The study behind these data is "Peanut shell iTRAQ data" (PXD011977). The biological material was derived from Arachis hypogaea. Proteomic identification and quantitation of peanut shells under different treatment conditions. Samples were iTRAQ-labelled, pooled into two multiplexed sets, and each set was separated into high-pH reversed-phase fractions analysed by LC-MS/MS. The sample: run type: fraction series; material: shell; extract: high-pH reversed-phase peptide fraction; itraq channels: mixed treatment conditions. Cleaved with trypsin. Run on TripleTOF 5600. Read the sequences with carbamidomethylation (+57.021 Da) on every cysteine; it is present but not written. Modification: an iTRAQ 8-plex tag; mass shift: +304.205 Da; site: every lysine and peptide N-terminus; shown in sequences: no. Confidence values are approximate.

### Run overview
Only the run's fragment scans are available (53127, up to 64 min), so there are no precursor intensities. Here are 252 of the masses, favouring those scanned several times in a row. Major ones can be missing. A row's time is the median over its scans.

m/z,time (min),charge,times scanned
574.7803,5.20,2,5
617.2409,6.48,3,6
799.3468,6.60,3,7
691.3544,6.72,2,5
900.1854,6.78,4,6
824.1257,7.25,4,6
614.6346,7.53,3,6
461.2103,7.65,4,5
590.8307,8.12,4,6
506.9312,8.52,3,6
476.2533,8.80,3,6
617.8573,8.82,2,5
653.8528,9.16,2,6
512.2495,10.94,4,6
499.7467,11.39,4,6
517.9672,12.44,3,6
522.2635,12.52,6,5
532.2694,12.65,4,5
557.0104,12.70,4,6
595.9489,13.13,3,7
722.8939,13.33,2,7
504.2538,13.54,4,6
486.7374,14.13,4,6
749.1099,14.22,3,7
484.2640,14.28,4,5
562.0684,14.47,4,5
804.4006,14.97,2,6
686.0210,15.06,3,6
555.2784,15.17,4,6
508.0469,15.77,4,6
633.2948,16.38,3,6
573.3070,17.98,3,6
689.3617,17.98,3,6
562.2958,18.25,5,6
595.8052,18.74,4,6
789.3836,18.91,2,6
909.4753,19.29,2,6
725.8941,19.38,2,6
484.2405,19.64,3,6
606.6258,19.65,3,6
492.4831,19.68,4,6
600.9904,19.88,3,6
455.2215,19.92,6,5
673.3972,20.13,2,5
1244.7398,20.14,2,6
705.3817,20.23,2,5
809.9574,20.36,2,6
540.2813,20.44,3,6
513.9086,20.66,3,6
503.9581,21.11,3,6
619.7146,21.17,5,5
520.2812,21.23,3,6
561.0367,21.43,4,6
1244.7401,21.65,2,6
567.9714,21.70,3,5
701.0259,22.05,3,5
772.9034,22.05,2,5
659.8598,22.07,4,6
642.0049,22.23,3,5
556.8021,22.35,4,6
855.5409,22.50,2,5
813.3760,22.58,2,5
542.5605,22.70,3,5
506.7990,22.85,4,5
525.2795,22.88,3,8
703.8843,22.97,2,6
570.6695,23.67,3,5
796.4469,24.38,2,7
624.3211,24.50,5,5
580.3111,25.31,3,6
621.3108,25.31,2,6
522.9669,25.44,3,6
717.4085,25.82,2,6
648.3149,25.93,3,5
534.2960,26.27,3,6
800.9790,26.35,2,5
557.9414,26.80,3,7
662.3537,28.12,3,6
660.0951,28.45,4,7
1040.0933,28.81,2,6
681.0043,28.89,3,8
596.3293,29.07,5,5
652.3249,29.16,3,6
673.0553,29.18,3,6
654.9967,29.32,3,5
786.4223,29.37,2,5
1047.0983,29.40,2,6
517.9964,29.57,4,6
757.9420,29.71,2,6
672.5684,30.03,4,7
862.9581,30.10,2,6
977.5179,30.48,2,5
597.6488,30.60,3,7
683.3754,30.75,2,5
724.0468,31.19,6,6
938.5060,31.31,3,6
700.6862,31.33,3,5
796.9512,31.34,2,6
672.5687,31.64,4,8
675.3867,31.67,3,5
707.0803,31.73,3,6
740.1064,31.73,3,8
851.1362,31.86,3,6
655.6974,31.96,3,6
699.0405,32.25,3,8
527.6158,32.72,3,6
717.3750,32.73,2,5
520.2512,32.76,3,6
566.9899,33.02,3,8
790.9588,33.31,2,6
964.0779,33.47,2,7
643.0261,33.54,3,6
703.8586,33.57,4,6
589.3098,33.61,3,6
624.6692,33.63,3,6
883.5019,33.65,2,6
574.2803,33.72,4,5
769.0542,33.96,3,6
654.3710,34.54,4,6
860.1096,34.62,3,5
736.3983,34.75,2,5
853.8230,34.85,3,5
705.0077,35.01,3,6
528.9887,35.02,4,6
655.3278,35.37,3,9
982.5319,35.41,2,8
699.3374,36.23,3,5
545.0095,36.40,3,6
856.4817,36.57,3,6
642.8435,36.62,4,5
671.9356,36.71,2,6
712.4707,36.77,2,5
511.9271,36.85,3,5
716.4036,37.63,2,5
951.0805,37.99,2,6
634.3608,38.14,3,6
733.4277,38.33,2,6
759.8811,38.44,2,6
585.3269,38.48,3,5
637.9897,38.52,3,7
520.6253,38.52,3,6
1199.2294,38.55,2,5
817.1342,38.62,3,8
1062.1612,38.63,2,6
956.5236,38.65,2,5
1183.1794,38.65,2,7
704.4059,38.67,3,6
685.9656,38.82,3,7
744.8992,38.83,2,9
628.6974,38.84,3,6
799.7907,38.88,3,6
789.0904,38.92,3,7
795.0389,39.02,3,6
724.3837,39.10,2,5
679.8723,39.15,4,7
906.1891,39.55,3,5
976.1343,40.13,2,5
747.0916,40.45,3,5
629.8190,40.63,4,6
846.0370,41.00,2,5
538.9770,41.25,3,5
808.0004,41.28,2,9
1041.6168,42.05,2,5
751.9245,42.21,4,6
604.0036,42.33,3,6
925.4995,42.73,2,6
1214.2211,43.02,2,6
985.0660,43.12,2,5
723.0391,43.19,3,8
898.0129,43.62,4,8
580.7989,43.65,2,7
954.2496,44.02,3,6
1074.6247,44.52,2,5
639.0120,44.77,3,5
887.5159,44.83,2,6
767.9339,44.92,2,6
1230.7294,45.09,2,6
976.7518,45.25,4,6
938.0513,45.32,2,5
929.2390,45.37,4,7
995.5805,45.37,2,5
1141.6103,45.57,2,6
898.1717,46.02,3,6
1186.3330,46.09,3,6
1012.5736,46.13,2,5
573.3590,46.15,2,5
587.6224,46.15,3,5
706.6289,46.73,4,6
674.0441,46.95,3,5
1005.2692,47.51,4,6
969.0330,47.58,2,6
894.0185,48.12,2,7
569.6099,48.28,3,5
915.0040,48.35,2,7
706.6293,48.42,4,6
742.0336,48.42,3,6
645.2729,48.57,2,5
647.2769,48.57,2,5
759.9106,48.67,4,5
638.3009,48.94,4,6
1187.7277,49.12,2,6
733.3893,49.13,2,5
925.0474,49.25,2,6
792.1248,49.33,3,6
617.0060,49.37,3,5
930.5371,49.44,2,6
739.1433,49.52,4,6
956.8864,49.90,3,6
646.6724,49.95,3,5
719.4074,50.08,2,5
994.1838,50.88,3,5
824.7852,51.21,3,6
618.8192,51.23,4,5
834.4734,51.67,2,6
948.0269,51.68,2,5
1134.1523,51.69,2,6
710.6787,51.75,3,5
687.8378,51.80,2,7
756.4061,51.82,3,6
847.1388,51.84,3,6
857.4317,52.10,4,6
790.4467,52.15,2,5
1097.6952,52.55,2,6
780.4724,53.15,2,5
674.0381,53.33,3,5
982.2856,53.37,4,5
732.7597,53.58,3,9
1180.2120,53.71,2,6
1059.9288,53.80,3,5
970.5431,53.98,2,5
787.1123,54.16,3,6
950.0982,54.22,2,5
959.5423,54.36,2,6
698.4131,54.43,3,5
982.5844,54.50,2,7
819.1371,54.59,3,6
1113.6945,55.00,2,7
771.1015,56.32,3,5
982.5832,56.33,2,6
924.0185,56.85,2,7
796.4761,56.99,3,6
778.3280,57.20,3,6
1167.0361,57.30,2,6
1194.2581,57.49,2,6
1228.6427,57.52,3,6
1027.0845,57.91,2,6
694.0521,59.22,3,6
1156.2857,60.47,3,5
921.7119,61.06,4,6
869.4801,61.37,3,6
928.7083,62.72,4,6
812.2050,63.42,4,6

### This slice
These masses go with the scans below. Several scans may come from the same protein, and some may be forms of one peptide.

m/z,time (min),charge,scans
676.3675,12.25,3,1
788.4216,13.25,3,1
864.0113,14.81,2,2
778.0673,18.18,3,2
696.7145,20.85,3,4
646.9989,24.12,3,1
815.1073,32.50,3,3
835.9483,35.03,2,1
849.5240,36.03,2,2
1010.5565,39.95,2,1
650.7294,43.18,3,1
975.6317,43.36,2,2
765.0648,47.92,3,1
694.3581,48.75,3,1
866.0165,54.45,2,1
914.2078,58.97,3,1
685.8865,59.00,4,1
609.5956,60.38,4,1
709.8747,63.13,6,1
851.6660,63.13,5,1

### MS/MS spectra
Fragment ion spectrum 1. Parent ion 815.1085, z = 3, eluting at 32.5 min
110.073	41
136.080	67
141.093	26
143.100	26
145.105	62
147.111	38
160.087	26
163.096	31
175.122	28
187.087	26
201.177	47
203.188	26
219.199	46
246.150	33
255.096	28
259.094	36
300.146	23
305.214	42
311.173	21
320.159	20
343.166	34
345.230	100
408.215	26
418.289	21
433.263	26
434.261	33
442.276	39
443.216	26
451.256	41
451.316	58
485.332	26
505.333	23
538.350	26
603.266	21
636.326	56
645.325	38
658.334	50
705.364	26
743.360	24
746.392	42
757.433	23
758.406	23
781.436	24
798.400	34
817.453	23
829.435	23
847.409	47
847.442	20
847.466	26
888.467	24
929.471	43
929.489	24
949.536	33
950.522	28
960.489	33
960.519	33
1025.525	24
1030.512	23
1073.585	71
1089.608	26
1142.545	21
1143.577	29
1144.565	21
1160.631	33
Best hit: HSETGIVDQVLLTTNADGLR
P(correct): 0.99
Next best: none in contention
Assignments: 175.122 y_1+, 345.230 y_3+, 645.325 y_6+, 746.392 y_7+, 847.442 y_8+, 960.519 y_9+, 1073.585 y_10+, 442.276 b_1+, 658.334 b_3+, 929.489 b_6+, 1143.577 b_8+, 636.326 b_9++, 798.400 b_5-H2O+, 110.073 imm(H), 305.214 cleaved tag

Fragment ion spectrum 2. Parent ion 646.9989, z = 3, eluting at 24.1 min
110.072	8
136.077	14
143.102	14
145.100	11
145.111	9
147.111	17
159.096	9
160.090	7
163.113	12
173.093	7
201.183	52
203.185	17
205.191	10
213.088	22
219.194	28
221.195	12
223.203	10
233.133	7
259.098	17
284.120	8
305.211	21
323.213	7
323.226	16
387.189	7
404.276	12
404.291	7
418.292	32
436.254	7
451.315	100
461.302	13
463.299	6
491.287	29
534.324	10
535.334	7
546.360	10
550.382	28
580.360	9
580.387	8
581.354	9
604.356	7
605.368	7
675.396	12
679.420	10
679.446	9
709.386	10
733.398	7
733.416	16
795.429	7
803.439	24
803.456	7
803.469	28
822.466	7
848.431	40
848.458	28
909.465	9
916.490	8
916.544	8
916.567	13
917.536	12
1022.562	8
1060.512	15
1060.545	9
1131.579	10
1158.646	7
Best hit: WLEDPDAEEVK
P(correct): 0.99
Next best: none in contention
Assignments: 451.315 y_1+, 550.382 y_2+, 679.420 y_3+, 491.287 b_1+, 733.416 b_3+, 848.458 b_4+, 1060.512 b_6+, 1131.579 b_7+, 463.299 a_1+, 284.120 internal PDA, 305.211 cleaved tag

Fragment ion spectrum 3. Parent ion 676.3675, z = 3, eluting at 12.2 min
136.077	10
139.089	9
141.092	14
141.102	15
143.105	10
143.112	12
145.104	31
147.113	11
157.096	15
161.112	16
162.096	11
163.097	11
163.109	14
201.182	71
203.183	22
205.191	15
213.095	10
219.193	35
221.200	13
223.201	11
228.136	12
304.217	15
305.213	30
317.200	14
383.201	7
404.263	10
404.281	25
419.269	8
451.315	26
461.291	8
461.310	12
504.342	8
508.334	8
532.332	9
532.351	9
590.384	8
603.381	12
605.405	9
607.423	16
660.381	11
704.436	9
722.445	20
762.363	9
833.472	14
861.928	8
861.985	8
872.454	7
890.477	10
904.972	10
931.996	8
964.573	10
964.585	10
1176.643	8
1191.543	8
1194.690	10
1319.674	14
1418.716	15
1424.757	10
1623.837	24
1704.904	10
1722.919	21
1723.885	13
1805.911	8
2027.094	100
Best hit: VGAATETELEDRK
P(correct): 0.99
Next best: none in contention
Assignments: 451.315 y_1+, 607.423 y_2+, 304.217 y_2++, 722.445 y_3+, 964.573 y_5+, 1424.757 y_9+, 1623.837 y_12+, 404.281 b_1+, 461.310 b_2+, 532.332 b_3+, 603.381 b_4+, 704.436 b_5+, 833.472 b_6+, 1176.643 b_9+, 590.384 y_2-NH3+, 504.342 a_3+, 305.213 cleaved tag

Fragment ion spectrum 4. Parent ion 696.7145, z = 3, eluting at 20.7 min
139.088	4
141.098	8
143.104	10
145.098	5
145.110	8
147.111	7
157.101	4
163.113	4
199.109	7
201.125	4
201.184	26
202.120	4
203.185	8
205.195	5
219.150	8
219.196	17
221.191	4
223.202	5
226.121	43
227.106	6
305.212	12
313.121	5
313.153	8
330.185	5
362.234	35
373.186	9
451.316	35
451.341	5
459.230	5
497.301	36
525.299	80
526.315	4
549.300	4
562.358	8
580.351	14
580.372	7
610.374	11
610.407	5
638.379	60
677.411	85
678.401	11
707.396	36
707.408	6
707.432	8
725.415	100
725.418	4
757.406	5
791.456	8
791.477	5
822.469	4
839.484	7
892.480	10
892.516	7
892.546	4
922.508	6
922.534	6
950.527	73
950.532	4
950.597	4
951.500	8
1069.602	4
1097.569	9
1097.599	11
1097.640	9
Best hit: GYISPQFVTNPEK
P(correct): 0.99
Next best: none in contention
Assignments: 451.316 y_1+, 580.351 y_2+, 677.411 y_3+, 791.456 y_4+, 892.516 y_5+, 362.234 b_1+, 525.299 b_2+, 638.379 b_3+, 725.415 b_4+, 822.469 b_5+, 950.527 b_6+, 1097.599 b_7+, 562.358 y_2-H2O+, 707.408 b_4-H2O+, 497.301 a_2+, 922.534 a_6+, 1069.602 a_7+, 201.125 internal IS, 226.121 internal PQ, 313.153 internal SPQ, 373.186 internal PQF, 305.212 cleaved tag

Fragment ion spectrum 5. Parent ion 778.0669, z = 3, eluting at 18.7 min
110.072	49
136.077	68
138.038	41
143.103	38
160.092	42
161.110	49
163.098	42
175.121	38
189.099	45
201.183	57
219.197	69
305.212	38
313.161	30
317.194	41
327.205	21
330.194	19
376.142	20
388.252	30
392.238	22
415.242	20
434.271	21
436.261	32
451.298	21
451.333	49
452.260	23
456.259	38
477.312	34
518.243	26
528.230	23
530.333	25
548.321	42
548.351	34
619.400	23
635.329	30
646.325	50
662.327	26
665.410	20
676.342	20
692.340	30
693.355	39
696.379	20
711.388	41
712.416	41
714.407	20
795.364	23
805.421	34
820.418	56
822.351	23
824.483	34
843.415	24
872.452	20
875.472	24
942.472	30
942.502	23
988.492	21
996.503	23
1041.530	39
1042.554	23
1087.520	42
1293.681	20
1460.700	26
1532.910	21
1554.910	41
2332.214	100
Best hit: TAAYISQHDVHIGEMTVR
P(correct): 0.90
Next best: none in contention
Assignments: 175.121 y_1+, 635.329 y_5+, 692.340 y_6+, 805.421 y_7+, 942.472 y_8+, 1041.530 y_9+, 711.388 b_4+, 824.483 b_5+, 646.325 b_9++, 530.333 b_3-H2O+, 110.072 imm(H), 136.077 imm(Y), 305.212 cleaved tag

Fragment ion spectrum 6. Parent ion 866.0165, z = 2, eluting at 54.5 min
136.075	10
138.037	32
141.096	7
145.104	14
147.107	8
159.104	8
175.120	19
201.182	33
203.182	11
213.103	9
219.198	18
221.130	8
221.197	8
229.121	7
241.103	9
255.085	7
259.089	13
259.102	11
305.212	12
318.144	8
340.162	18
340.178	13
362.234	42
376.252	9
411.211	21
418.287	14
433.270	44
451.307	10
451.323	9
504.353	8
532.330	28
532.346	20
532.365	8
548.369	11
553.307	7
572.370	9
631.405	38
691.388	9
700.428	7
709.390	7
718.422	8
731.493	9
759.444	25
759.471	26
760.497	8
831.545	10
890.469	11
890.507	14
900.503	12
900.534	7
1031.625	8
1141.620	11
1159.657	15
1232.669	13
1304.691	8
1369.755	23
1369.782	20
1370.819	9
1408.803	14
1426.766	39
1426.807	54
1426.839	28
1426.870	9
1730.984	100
Best hit: GPIQAELVSMILR
P(correct): 0.99
Next best: none in contention
Assignments: 175.120 y_1+, 532.330 y_4+, 718.422 y_6+, 1159.657 y_10+, 1369.782 y_12+, 362.234 b_1+, 572.370 b_3+, 700.428 b_4+, 900.503 b_6+, 1141.620 y_10-H2O+, 1426.807 b_11-NH3+, 305.212 cleaved tag

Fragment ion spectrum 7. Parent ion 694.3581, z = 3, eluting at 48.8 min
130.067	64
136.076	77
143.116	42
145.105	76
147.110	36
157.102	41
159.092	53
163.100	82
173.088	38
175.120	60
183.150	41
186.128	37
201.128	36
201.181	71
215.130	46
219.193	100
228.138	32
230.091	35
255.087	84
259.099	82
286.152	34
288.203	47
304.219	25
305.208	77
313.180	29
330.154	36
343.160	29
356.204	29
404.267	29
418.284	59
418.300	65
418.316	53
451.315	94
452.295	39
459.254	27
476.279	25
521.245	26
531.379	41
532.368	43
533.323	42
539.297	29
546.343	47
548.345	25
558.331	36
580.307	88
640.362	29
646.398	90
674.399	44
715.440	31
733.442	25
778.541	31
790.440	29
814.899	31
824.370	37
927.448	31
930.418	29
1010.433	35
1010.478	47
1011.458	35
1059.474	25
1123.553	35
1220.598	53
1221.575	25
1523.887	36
Best hit: LLDNTPLWEDYELR
P(correct): 0.99
Next best: none in contention
Assignments: 175.120 y_1+, 288.203 y_2+, 580.307 y_4+, 824.370 y_6+, 1010.478 y_7+, 1123.553 y_8+, 1220.598 y_9+, 418.300 b_1+, 531.379 b_2+, 646.398 b_3+, 343.160 internal LDN, 136.076 imm(Y), 159.092 imm(W)

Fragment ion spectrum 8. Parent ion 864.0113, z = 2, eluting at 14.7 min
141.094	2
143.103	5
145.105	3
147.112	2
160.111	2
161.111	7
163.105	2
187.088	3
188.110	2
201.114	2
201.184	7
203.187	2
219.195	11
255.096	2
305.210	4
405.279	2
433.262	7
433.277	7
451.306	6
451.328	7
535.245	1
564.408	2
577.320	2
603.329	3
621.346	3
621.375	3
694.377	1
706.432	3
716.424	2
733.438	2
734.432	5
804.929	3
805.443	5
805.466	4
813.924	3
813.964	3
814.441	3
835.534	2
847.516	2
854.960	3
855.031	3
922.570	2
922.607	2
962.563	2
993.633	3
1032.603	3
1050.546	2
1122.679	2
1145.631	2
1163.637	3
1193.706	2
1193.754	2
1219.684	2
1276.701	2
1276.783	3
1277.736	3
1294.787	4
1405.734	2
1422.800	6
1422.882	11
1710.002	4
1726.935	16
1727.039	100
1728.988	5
Best hit: QTSIASGTLIK
P(correct): 0.99
Next best: none in contention
Assignments: 564.408 y_2+, 922.570 y_6+, 993.633 y_7+, 1193.754 y_9+, 1294.787 y_10+, 433.277 b_1+, 621.346 b_3+, 734.432 b_4+, 805.466 b_5+, 1163.637 b_9+, 1276.783 y_10-H2O+, 603.329 b_3-H2O+, 716.424 b_4-H2O+, 1145.631 b_9-H2O+, 405.279 a_1+, 855.031 precursor-H2O++, 1727.039 precursor+, 305.210 cleaved tag

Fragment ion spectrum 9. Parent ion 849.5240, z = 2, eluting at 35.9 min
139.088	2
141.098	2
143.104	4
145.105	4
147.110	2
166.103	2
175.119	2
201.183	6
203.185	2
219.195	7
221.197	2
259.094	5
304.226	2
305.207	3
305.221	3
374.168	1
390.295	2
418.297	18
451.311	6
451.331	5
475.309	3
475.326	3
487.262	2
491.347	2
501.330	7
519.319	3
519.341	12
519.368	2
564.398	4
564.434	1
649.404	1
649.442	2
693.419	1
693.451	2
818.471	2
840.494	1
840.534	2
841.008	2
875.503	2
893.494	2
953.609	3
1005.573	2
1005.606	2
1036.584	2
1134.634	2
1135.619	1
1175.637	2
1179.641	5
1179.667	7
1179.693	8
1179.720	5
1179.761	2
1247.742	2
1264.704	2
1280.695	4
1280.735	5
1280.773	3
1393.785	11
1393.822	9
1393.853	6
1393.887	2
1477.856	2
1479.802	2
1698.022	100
Best hit: LTPEFLELK
P(correct): 0.99
Next best: none in contention
Assignments: 451.311 y_1+, 564.398 y_2+, 693.451 y_3+, 953.609 y_5+, 1179.693 y_7+, 1280.735 y_8+, 418.297 b_1+, 519.341 b_2+, 1005.606 b_6+, 1134.634 b_7+, 1247.742 b_8+, 501.330 b_2-H2O+, 390.295 a_1+, 491.347 a_2+, 841.008 precursor-NH3++, 1698.022 precursor+, 374.168 internal PEF

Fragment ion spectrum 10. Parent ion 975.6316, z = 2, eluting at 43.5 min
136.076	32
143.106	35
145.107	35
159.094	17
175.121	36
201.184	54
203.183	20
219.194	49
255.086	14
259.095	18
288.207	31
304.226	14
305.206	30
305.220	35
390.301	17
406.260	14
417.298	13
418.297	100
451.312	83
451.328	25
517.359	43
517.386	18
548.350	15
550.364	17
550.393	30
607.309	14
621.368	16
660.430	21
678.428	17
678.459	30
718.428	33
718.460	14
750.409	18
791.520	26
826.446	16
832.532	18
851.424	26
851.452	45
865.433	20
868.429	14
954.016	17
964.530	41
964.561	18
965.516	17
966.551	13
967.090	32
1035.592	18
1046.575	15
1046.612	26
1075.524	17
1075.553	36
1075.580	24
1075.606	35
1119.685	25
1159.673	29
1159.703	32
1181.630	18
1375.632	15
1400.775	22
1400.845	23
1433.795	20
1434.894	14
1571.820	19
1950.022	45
Best hit: LVSNLTNIIQVK
P(correct): 0.99
Next best: none in contention
Assignments: 451.312 y_1+, 550.393 y_2+, 678.428 y_3+, 791.520 y_4+, 1119.685 y_7+, 418.297 b_1+, 517.359 b_2+, 718.428 b_4+, 1046.612 b_7+, 1159.703 b_8+, 1400.845 b_10+, 660.430 y_3-H2O+, 390.301 a_1+, 967.090 precursor-NH3++
Apparently also in the isolation window: TSGGPFIATSYDYDAPIDEYGIIR (3+), giving 621.368 y_5+, 750.409 y_6+, 851.452 b_6+, 865.433 y_7+, 964.530 b_7+

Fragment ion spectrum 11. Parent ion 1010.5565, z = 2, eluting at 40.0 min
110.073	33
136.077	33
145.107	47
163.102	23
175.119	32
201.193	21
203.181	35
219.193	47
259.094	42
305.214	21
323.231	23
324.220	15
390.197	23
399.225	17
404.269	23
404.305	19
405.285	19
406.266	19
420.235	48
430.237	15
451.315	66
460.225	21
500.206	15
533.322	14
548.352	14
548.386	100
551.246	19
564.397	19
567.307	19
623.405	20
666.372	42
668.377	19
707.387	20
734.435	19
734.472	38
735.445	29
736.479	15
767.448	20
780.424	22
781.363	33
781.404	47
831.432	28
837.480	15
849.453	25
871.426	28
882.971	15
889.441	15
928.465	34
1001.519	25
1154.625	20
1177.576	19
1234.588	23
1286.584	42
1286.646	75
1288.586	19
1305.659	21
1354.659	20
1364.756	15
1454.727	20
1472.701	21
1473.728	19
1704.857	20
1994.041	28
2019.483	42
Best hit: DFVDFGSVDWPK
P(correct): 0.90
Next best: none in contention
Assignments: 451.315 y_1+, 420.235 b_1+, 567.307 b_2+, 666.372 b_3+, 781.404 b_4+, 928.465 b_5+, 1286.646 b_9+, 1472.701 b_10+, 1001.519 precursor-H2O++

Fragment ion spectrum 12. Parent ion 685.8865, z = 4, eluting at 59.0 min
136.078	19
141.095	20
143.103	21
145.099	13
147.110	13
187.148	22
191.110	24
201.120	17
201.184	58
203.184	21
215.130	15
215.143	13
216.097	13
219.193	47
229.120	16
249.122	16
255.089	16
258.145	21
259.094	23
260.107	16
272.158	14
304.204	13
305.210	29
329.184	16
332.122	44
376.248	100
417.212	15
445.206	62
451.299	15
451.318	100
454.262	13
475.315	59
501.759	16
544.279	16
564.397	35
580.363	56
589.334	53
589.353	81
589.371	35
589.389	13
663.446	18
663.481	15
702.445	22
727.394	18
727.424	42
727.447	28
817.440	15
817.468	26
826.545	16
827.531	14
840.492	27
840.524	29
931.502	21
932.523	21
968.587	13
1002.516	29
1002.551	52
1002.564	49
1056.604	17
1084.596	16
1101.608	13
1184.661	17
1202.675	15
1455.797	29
Best hit: AVNIDNAVTLTGVISQIFEK
P(correct): 0.99
Next best: none in contention
Assignments: 451.318 y_1+, 580.363 y_2+, 727.424 y_3+, 840.524 y_4+, 968.587 y_5+, 376.248 b_1+, 475.315 b_2+, 589.353 b_3+, 702.445 b_4+, 817.468 b_5+, 931.502 b_6+, 1002.551 b_7+, 1101.608 b_8+, 1202.675 b_9+, 1084.596 b_8-NH3+, 1184.661 b_9-H2O+, 1455.797 b_12-H2O+, 258.145 internal TGV, 272.158 internal AVT, 305.210 cleaved tag

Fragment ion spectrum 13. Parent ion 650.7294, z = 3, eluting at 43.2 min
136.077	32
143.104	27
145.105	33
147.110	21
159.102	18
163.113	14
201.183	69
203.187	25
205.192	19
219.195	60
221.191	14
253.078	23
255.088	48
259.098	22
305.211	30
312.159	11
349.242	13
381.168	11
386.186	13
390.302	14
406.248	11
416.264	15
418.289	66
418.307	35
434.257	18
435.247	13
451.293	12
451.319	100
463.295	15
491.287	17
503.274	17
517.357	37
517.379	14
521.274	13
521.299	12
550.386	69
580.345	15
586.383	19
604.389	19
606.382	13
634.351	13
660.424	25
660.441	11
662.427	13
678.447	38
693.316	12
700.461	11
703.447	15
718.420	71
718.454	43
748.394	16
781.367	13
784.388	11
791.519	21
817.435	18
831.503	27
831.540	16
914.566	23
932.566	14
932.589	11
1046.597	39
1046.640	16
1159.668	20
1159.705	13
The same neutral mass as scan 10, in a different charge state and at about the same time. The peaks in common include that scan's b_1+, b_2+, b_7+, b_8+, y_1+, y_2+ and y_4+.
Best hit: LVSNLTNIIQVK
P(correct): 0.99
Next best: none in contention
Assignments: 451.319 y_1+, 550.386 y_2+, 678.447 y_3+, 791.519 y_4+, 418.289 b_1+, 517.357 b_2+, 604.389 b_3+, 718.454 b_4+, 831.540 b_5+, 932.566 b_6+, 1046.597 b_7+, 1159.705 b_8+, 586.383 b_3-H2O+, 914.566 b_6-H2O+, 390.302 a_1+, 305.211 cleaved tag

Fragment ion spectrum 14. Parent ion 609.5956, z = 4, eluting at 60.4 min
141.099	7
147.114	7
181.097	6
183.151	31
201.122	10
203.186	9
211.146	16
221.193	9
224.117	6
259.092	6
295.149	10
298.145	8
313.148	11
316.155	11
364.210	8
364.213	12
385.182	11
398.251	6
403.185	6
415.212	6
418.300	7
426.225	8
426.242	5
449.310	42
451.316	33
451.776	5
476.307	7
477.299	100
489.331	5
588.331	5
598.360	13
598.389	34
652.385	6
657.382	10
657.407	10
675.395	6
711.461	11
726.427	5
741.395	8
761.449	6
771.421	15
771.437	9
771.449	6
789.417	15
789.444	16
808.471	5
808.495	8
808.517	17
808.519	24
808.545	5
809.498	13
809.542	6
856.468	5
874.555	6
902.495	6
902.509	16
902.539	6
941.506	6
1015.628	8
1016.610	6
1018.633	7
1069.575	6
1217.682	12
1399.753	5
Best hit: unassigned

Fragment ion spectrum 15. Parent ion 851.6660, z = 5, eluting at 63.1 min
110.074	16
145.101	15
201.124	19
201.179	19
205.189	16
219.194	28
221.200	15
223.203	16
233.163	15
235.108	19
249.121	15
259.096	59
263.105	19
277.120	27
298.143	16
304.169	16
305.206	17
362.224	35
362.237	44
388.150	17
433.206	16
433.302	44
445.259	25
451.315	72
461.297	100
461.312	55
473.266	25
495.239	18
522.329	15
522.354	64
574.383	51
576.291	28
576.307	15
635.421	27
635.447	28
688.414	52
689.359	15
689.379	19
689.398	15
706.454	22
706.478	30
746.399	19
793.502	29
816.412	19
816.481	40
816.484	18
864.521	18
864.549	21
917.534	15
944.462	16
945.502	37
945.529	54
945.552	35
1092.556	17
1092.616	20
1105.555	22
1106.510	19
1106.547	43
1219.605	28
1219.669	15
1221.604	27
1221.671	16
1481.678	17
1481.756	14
Best hit: GVINQEFEEVSIPPHLMIGSSEGLFDFIASALAK
P(correct): 0.90
Next best: none in contention
Assignments: 451.315 y_1+, 522.354 y_2+, 635.447 y_3+, 706.478 y_4+, 793.502 y_5+, 864.549 y_6+, 362.237 b_1+, 461.297 b_2+, 574.383 b_3+, 816.484 b_5+, 945.529 b_6+, 1092.616 b_7+, 433.302 a_2+, 917.534 a_6+, 433.206 internal GLFD, 576.291 internal PPHLM, 689.379 internal PPHLMI

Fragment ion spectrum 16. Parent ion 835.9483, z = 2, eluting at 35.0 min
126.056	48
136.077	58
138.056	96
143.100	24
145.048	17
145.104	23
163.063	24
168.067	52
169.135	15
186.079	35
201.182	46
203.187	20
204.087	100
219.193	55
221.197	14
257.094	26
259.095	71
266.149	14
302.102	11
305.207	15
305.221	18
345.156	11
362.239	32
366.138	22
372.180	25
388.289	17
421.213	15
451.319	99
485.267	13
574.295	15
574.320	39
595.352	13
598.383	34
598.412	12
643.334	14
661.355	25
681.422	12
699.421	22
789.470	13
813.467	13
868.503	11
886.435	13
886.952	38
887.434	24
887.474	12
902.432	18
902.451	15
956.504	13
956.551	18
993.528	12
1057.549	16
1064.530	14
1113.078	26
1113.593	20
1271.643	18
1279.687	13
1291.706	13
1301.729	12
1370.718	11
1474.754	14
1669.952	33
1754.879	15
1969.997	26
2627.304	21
Best hit: unidentified

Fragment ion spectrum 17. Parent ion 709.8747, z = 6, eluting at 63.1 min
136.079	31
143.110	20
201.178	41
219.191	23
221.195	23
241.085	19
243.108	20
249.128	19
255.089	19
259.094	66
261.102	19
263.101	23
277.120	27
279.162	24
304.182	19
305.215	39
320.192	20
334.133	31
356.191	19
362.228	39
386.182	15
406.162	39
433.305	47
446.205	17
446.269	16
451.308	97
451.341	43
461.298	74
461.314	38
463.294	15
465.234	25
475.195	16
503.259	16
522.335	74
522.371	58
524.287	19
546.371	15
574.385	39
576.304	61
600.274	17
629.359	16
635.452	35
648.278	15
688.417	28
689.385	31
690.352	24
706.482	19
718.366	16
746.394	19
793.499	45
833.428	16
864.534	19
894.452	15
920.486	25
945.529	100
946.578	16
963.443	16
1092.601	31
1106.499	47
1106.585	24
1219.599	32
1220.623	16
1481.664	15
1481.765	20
The same neutral mass as scan 15, in a different charge state and at about the same time. Shared peaks include scan 15's b_2+, b_3+, b_6+, b_7+, y_1+, y_4+, y_5+ and y_6+.
Best hit: GVINQEFEEVSIPPHLMIGSSEGLFDFIASALAK
P(correct): 0.90
Next best: none in contention
Assignments: 451.308 y_1+, 706.482 y_4+, 793.499 y_5+, 864.534 y_6+, 362.228 b_1+, 461.298 b_2+, 574.385 b_3+, 688.417 b_4+, 945.529 b_6+, 1092.601 b_7+, 433.305 a_2+, 356.191 internal INQ

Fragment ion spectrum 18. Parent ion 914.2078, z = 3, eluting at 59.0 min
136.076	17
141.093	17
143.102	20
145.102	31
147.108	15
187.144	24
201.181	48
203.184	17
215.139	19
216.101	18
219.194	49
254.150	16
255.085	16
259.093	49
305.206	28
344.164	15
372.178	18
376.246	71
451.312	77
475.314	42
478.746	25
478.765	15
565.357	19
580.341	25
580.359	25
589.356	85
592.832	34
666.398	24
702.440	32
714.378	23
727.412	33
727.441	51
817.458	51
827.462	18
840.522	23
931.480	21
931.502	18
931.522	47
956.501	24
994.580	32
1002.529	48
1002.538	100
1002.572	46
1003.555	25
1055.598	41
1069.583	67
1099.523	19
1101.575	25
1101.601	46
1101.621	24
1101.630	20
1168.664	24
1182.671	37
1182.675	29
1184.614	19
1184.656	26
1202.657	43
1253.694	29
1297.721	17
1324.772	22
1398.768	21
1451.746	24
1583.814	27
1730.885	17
Same neutral mass as scan 12, at another charge and at about the same time. Recurring here: scan 12's b_5+, b_6+, b_7+, b_8+, b_9+, y_1+, y_2+ and y_4+.
Best hit: AVNIDNAVTLTGVISQIFEK
P(correct): 0.99
Next best: none in contention
Assignments: 451.312 y_1+, 580.359 y_2+, 727.441 y_3+, 840.522 y_4+, 1055.598 y_6+, 1168.664 y_7+, 1324.772 y_9+, 376.246 b_1+, 475.314 b_2+, 589.356 b_3+, 702.440 b_4+, 817.458 b_5+, 931.522 b_6+, 1002.538 b_7+, 1101.621 b_8+, 1202.657 b_9+, 1184.656 b_9-H2O+, 1297.721 b_10-H2O+, 1398.768 b_11-H2O+
Apparently also in the isolation window: QSHGIELIASENFTSFAVIEALGSALTNK (4+), giving 565.357 y_2+, 714.378 b_4+, 827.462 b_5+, 956.501 b_6+, 994.580 y_7+, 1069.583 b_7+, 1182.671 b_8+, 1583.814 b_12+, 1730.885 b_13+

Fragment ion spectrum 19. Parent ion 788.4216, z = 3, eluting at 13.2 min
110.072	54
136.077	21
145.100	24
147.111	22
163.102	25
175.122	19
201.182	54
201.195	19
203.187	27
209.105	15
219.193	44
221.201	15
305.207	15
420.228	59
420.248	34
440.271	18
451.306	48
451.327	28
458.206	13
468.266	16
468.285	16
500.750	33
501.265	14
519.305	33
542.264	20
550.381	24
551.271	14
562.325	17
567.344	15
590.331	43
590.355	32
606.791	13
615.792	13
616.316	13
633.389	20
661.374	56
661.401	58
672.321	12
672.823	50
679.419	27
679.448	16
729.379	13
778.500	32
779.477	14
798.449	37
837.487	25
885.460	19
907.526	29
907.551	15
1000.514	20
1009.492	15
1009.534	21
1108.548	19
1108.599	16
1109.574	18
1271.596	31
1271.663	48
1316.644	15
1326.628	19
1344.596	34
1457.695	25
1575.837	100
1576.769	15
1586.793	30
Best hit: unassigned

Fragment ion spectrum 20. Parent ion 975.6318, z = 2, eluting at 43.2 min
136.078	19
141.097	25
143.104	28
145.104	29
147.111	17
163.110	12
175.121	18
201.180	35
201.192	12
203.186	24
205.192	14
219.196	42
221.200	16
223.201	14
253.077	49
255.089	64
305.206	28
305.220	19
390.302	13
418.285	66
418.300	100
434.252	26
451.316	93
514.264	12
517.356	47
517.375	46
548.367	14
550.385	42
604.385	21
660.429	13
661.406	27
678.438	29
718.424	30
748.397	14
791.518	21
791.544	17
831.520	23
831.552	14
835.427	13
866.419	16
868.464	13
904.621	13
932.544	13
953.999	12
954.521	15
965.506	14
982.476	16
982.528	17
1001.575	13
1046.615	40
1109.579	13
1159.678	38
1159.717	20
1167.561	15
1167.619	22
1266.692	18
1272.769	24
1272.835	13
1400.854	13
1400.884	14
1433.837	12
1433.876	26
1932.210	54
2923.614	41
The same precursor as scan 10 and at about the same time. Recurring here: scan 10's b_2+, b_7+, b_8+, b_10+, y_1+, y_2+, y_3+ and y_4+.
Best hit: LVSNLTNIIQVK
P(correct): 0.99
Next best: none in contention
Assignments: 451.316 y_1+, 550.385 y_2+, 678.438 y_3+, 791.518 y_4+, 904.621 y_5+, 1433.876 y_10+, 418.300 b_1+, 517.356 b_2+, 831.520 b_5+, 1046.615 b_7+, 1159.717 b_8+, 1272.769 b_9+, 1400.854 b_10+, 660.429 y_3-H2O+, 661.406 y_3-NH3+, 390.302 a_1+

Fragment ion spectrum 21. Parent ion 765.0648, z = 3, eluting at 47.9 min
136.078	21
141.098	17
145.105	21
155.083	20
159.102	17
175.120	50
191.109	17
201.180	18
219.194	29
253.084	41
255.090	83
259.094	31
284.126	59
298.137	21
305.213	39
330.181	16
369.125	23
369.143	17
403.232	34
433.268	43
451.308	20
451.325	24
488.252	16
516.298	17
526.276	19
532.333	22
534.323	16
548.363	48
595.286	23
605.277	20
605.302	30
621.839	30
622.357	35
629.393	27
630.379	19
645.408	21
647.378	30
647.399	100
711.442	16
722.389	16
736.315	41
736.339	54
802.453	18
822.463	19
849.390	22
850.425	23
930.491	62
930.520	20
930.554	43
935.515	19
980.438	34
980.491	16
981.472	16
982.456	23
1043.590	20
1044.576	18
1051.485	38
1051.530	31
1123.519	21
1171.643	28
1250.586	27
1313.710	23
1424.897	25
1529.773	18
Best hit: QTLPGEIQAAMIMSDVER
P(correct): 0.99
Next best: none in contention
Assignments: 175.120 y_1+, 403.232 y_3+, 736.339 y_6+, 980.438 y_8+, 1051.485 y_9+, 1250.586 y_11+, 433.268 b_1+, 534.323 b_2+, 647.399 b_3+, 930.520 b_6+, 1043.590 b_7+, 1171.643 b_8+, 516.298 b_2-H2O+, 629.393 b_3-H2O+, 630.379 b_3-NH3+, 284.126 internal PGE, 305.213 cleaved tag

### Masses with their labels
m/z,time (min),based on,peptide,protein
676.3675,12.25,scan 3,VGAATETELEDRK,RuBisCO large subunit-binding protein subunit alpha (A0A445E4X3)
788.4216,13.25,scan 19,unlabelled,-
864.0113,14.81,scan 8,QTSIASGTLIK,Phosphotransferase (A0A445DXW4)
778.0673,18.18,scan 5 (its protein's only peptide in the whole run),TAAYISQHDVHIGEMTVR,ABC transporter domain-containing protein (A0A445BQG0) (rests on one peptide)
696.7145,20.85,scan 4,GYISPQFVTNPEK,RuBisCO large subunit-binding protein subunit alpha (A0A445E4X3)
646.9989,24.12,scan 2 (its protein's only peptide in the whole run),WLEDPDAEEVK,Prolyl endopeptidase (A0A445BRK1) (rests on one peptide)
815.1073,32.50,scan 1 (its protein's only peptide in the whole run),HSETGIVDQVLLTTNADGLR,DNA-directed RNA polymerase subunit beta (A0A445BBG2) (rests on one peptide)
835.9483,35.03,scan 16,unlabelled,-
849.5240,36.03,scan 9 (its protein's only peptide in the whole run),LTPEFLELK,Band 7 domain-containing protein (A0A445DNM7) (rests on one peptide)
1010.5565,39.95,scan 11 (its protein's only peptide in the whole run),DFVDFGSVDWPK,DNA-directed RNA polymerase subunit beta (A0A445CIE6) (rests on one peptide)
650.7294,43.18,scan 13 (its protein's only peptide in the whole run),LVSNLTNIIQVK,XS domain-containing protein (A0A445DQL1) (rests on one peptide)
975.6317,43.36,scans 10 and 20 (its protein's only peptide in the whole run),LVSNLTNIIQVK,XS domain-containing protein (A0A445DQL1) (rests on one peptide)
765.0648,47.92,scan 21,QTLPGEIQAAMIMSDVER,Uncharacterized protein (A0A445CNS5)
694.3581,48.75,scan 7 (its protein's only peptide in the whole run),LLDNTPLWEDYELR,Protein SMG7L (A0A445BBH3) (rests on one peptide)
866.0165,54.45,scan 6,GPIQAELVSMILR,Uncharacterized protein (A0A445CNS5)
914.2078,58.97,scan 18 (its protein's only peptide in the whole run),AVNIDNAVTLTGVISQIFEK,Eukaryotic translation initiation factor 4G (A0A444YTF1) (rests on one peptide)
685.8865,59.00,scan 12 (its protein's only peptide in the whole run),AVNIDNAVTLTGVISQIFEK,Eukaryotic translation initiation factor 4G (A0A444YTF1) (rests on one peptide)
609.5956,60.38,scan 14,unlabelled,-
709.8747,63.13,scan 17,GVINQEFEEVSIPPHLMIGSSEGLFDFIASALAK,Phosphotransferase (A0A445DXW4)
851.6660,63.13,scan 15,GVINQEFEEVSIPPHLMIGSSEGLFDFIASALAK,Phosphotransferase (A0A445DXW4)

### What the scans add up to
- Scans 3 and 4: 2 peptides of RuBisCO large subunit-binding protein subunit alpha (Ahy_A03g016918, A0A445E4X3). These scans cover residues 314-326 and 497-509 of its 658 residues.
- Scans 6 and 21: 2 peptides of Uncharacterized protein (Ahy_A06g027458, A0A445CNS5). These scans cover residues 143-155 and 807-824 of its 1237 residues.
- Scans 8, 15 and 17: 2 peptides of Phosphotransferase (Ahy_A03g014503, A0A445DXW4). These scans cover residues 168-201 and 230-240 of its 546 residues.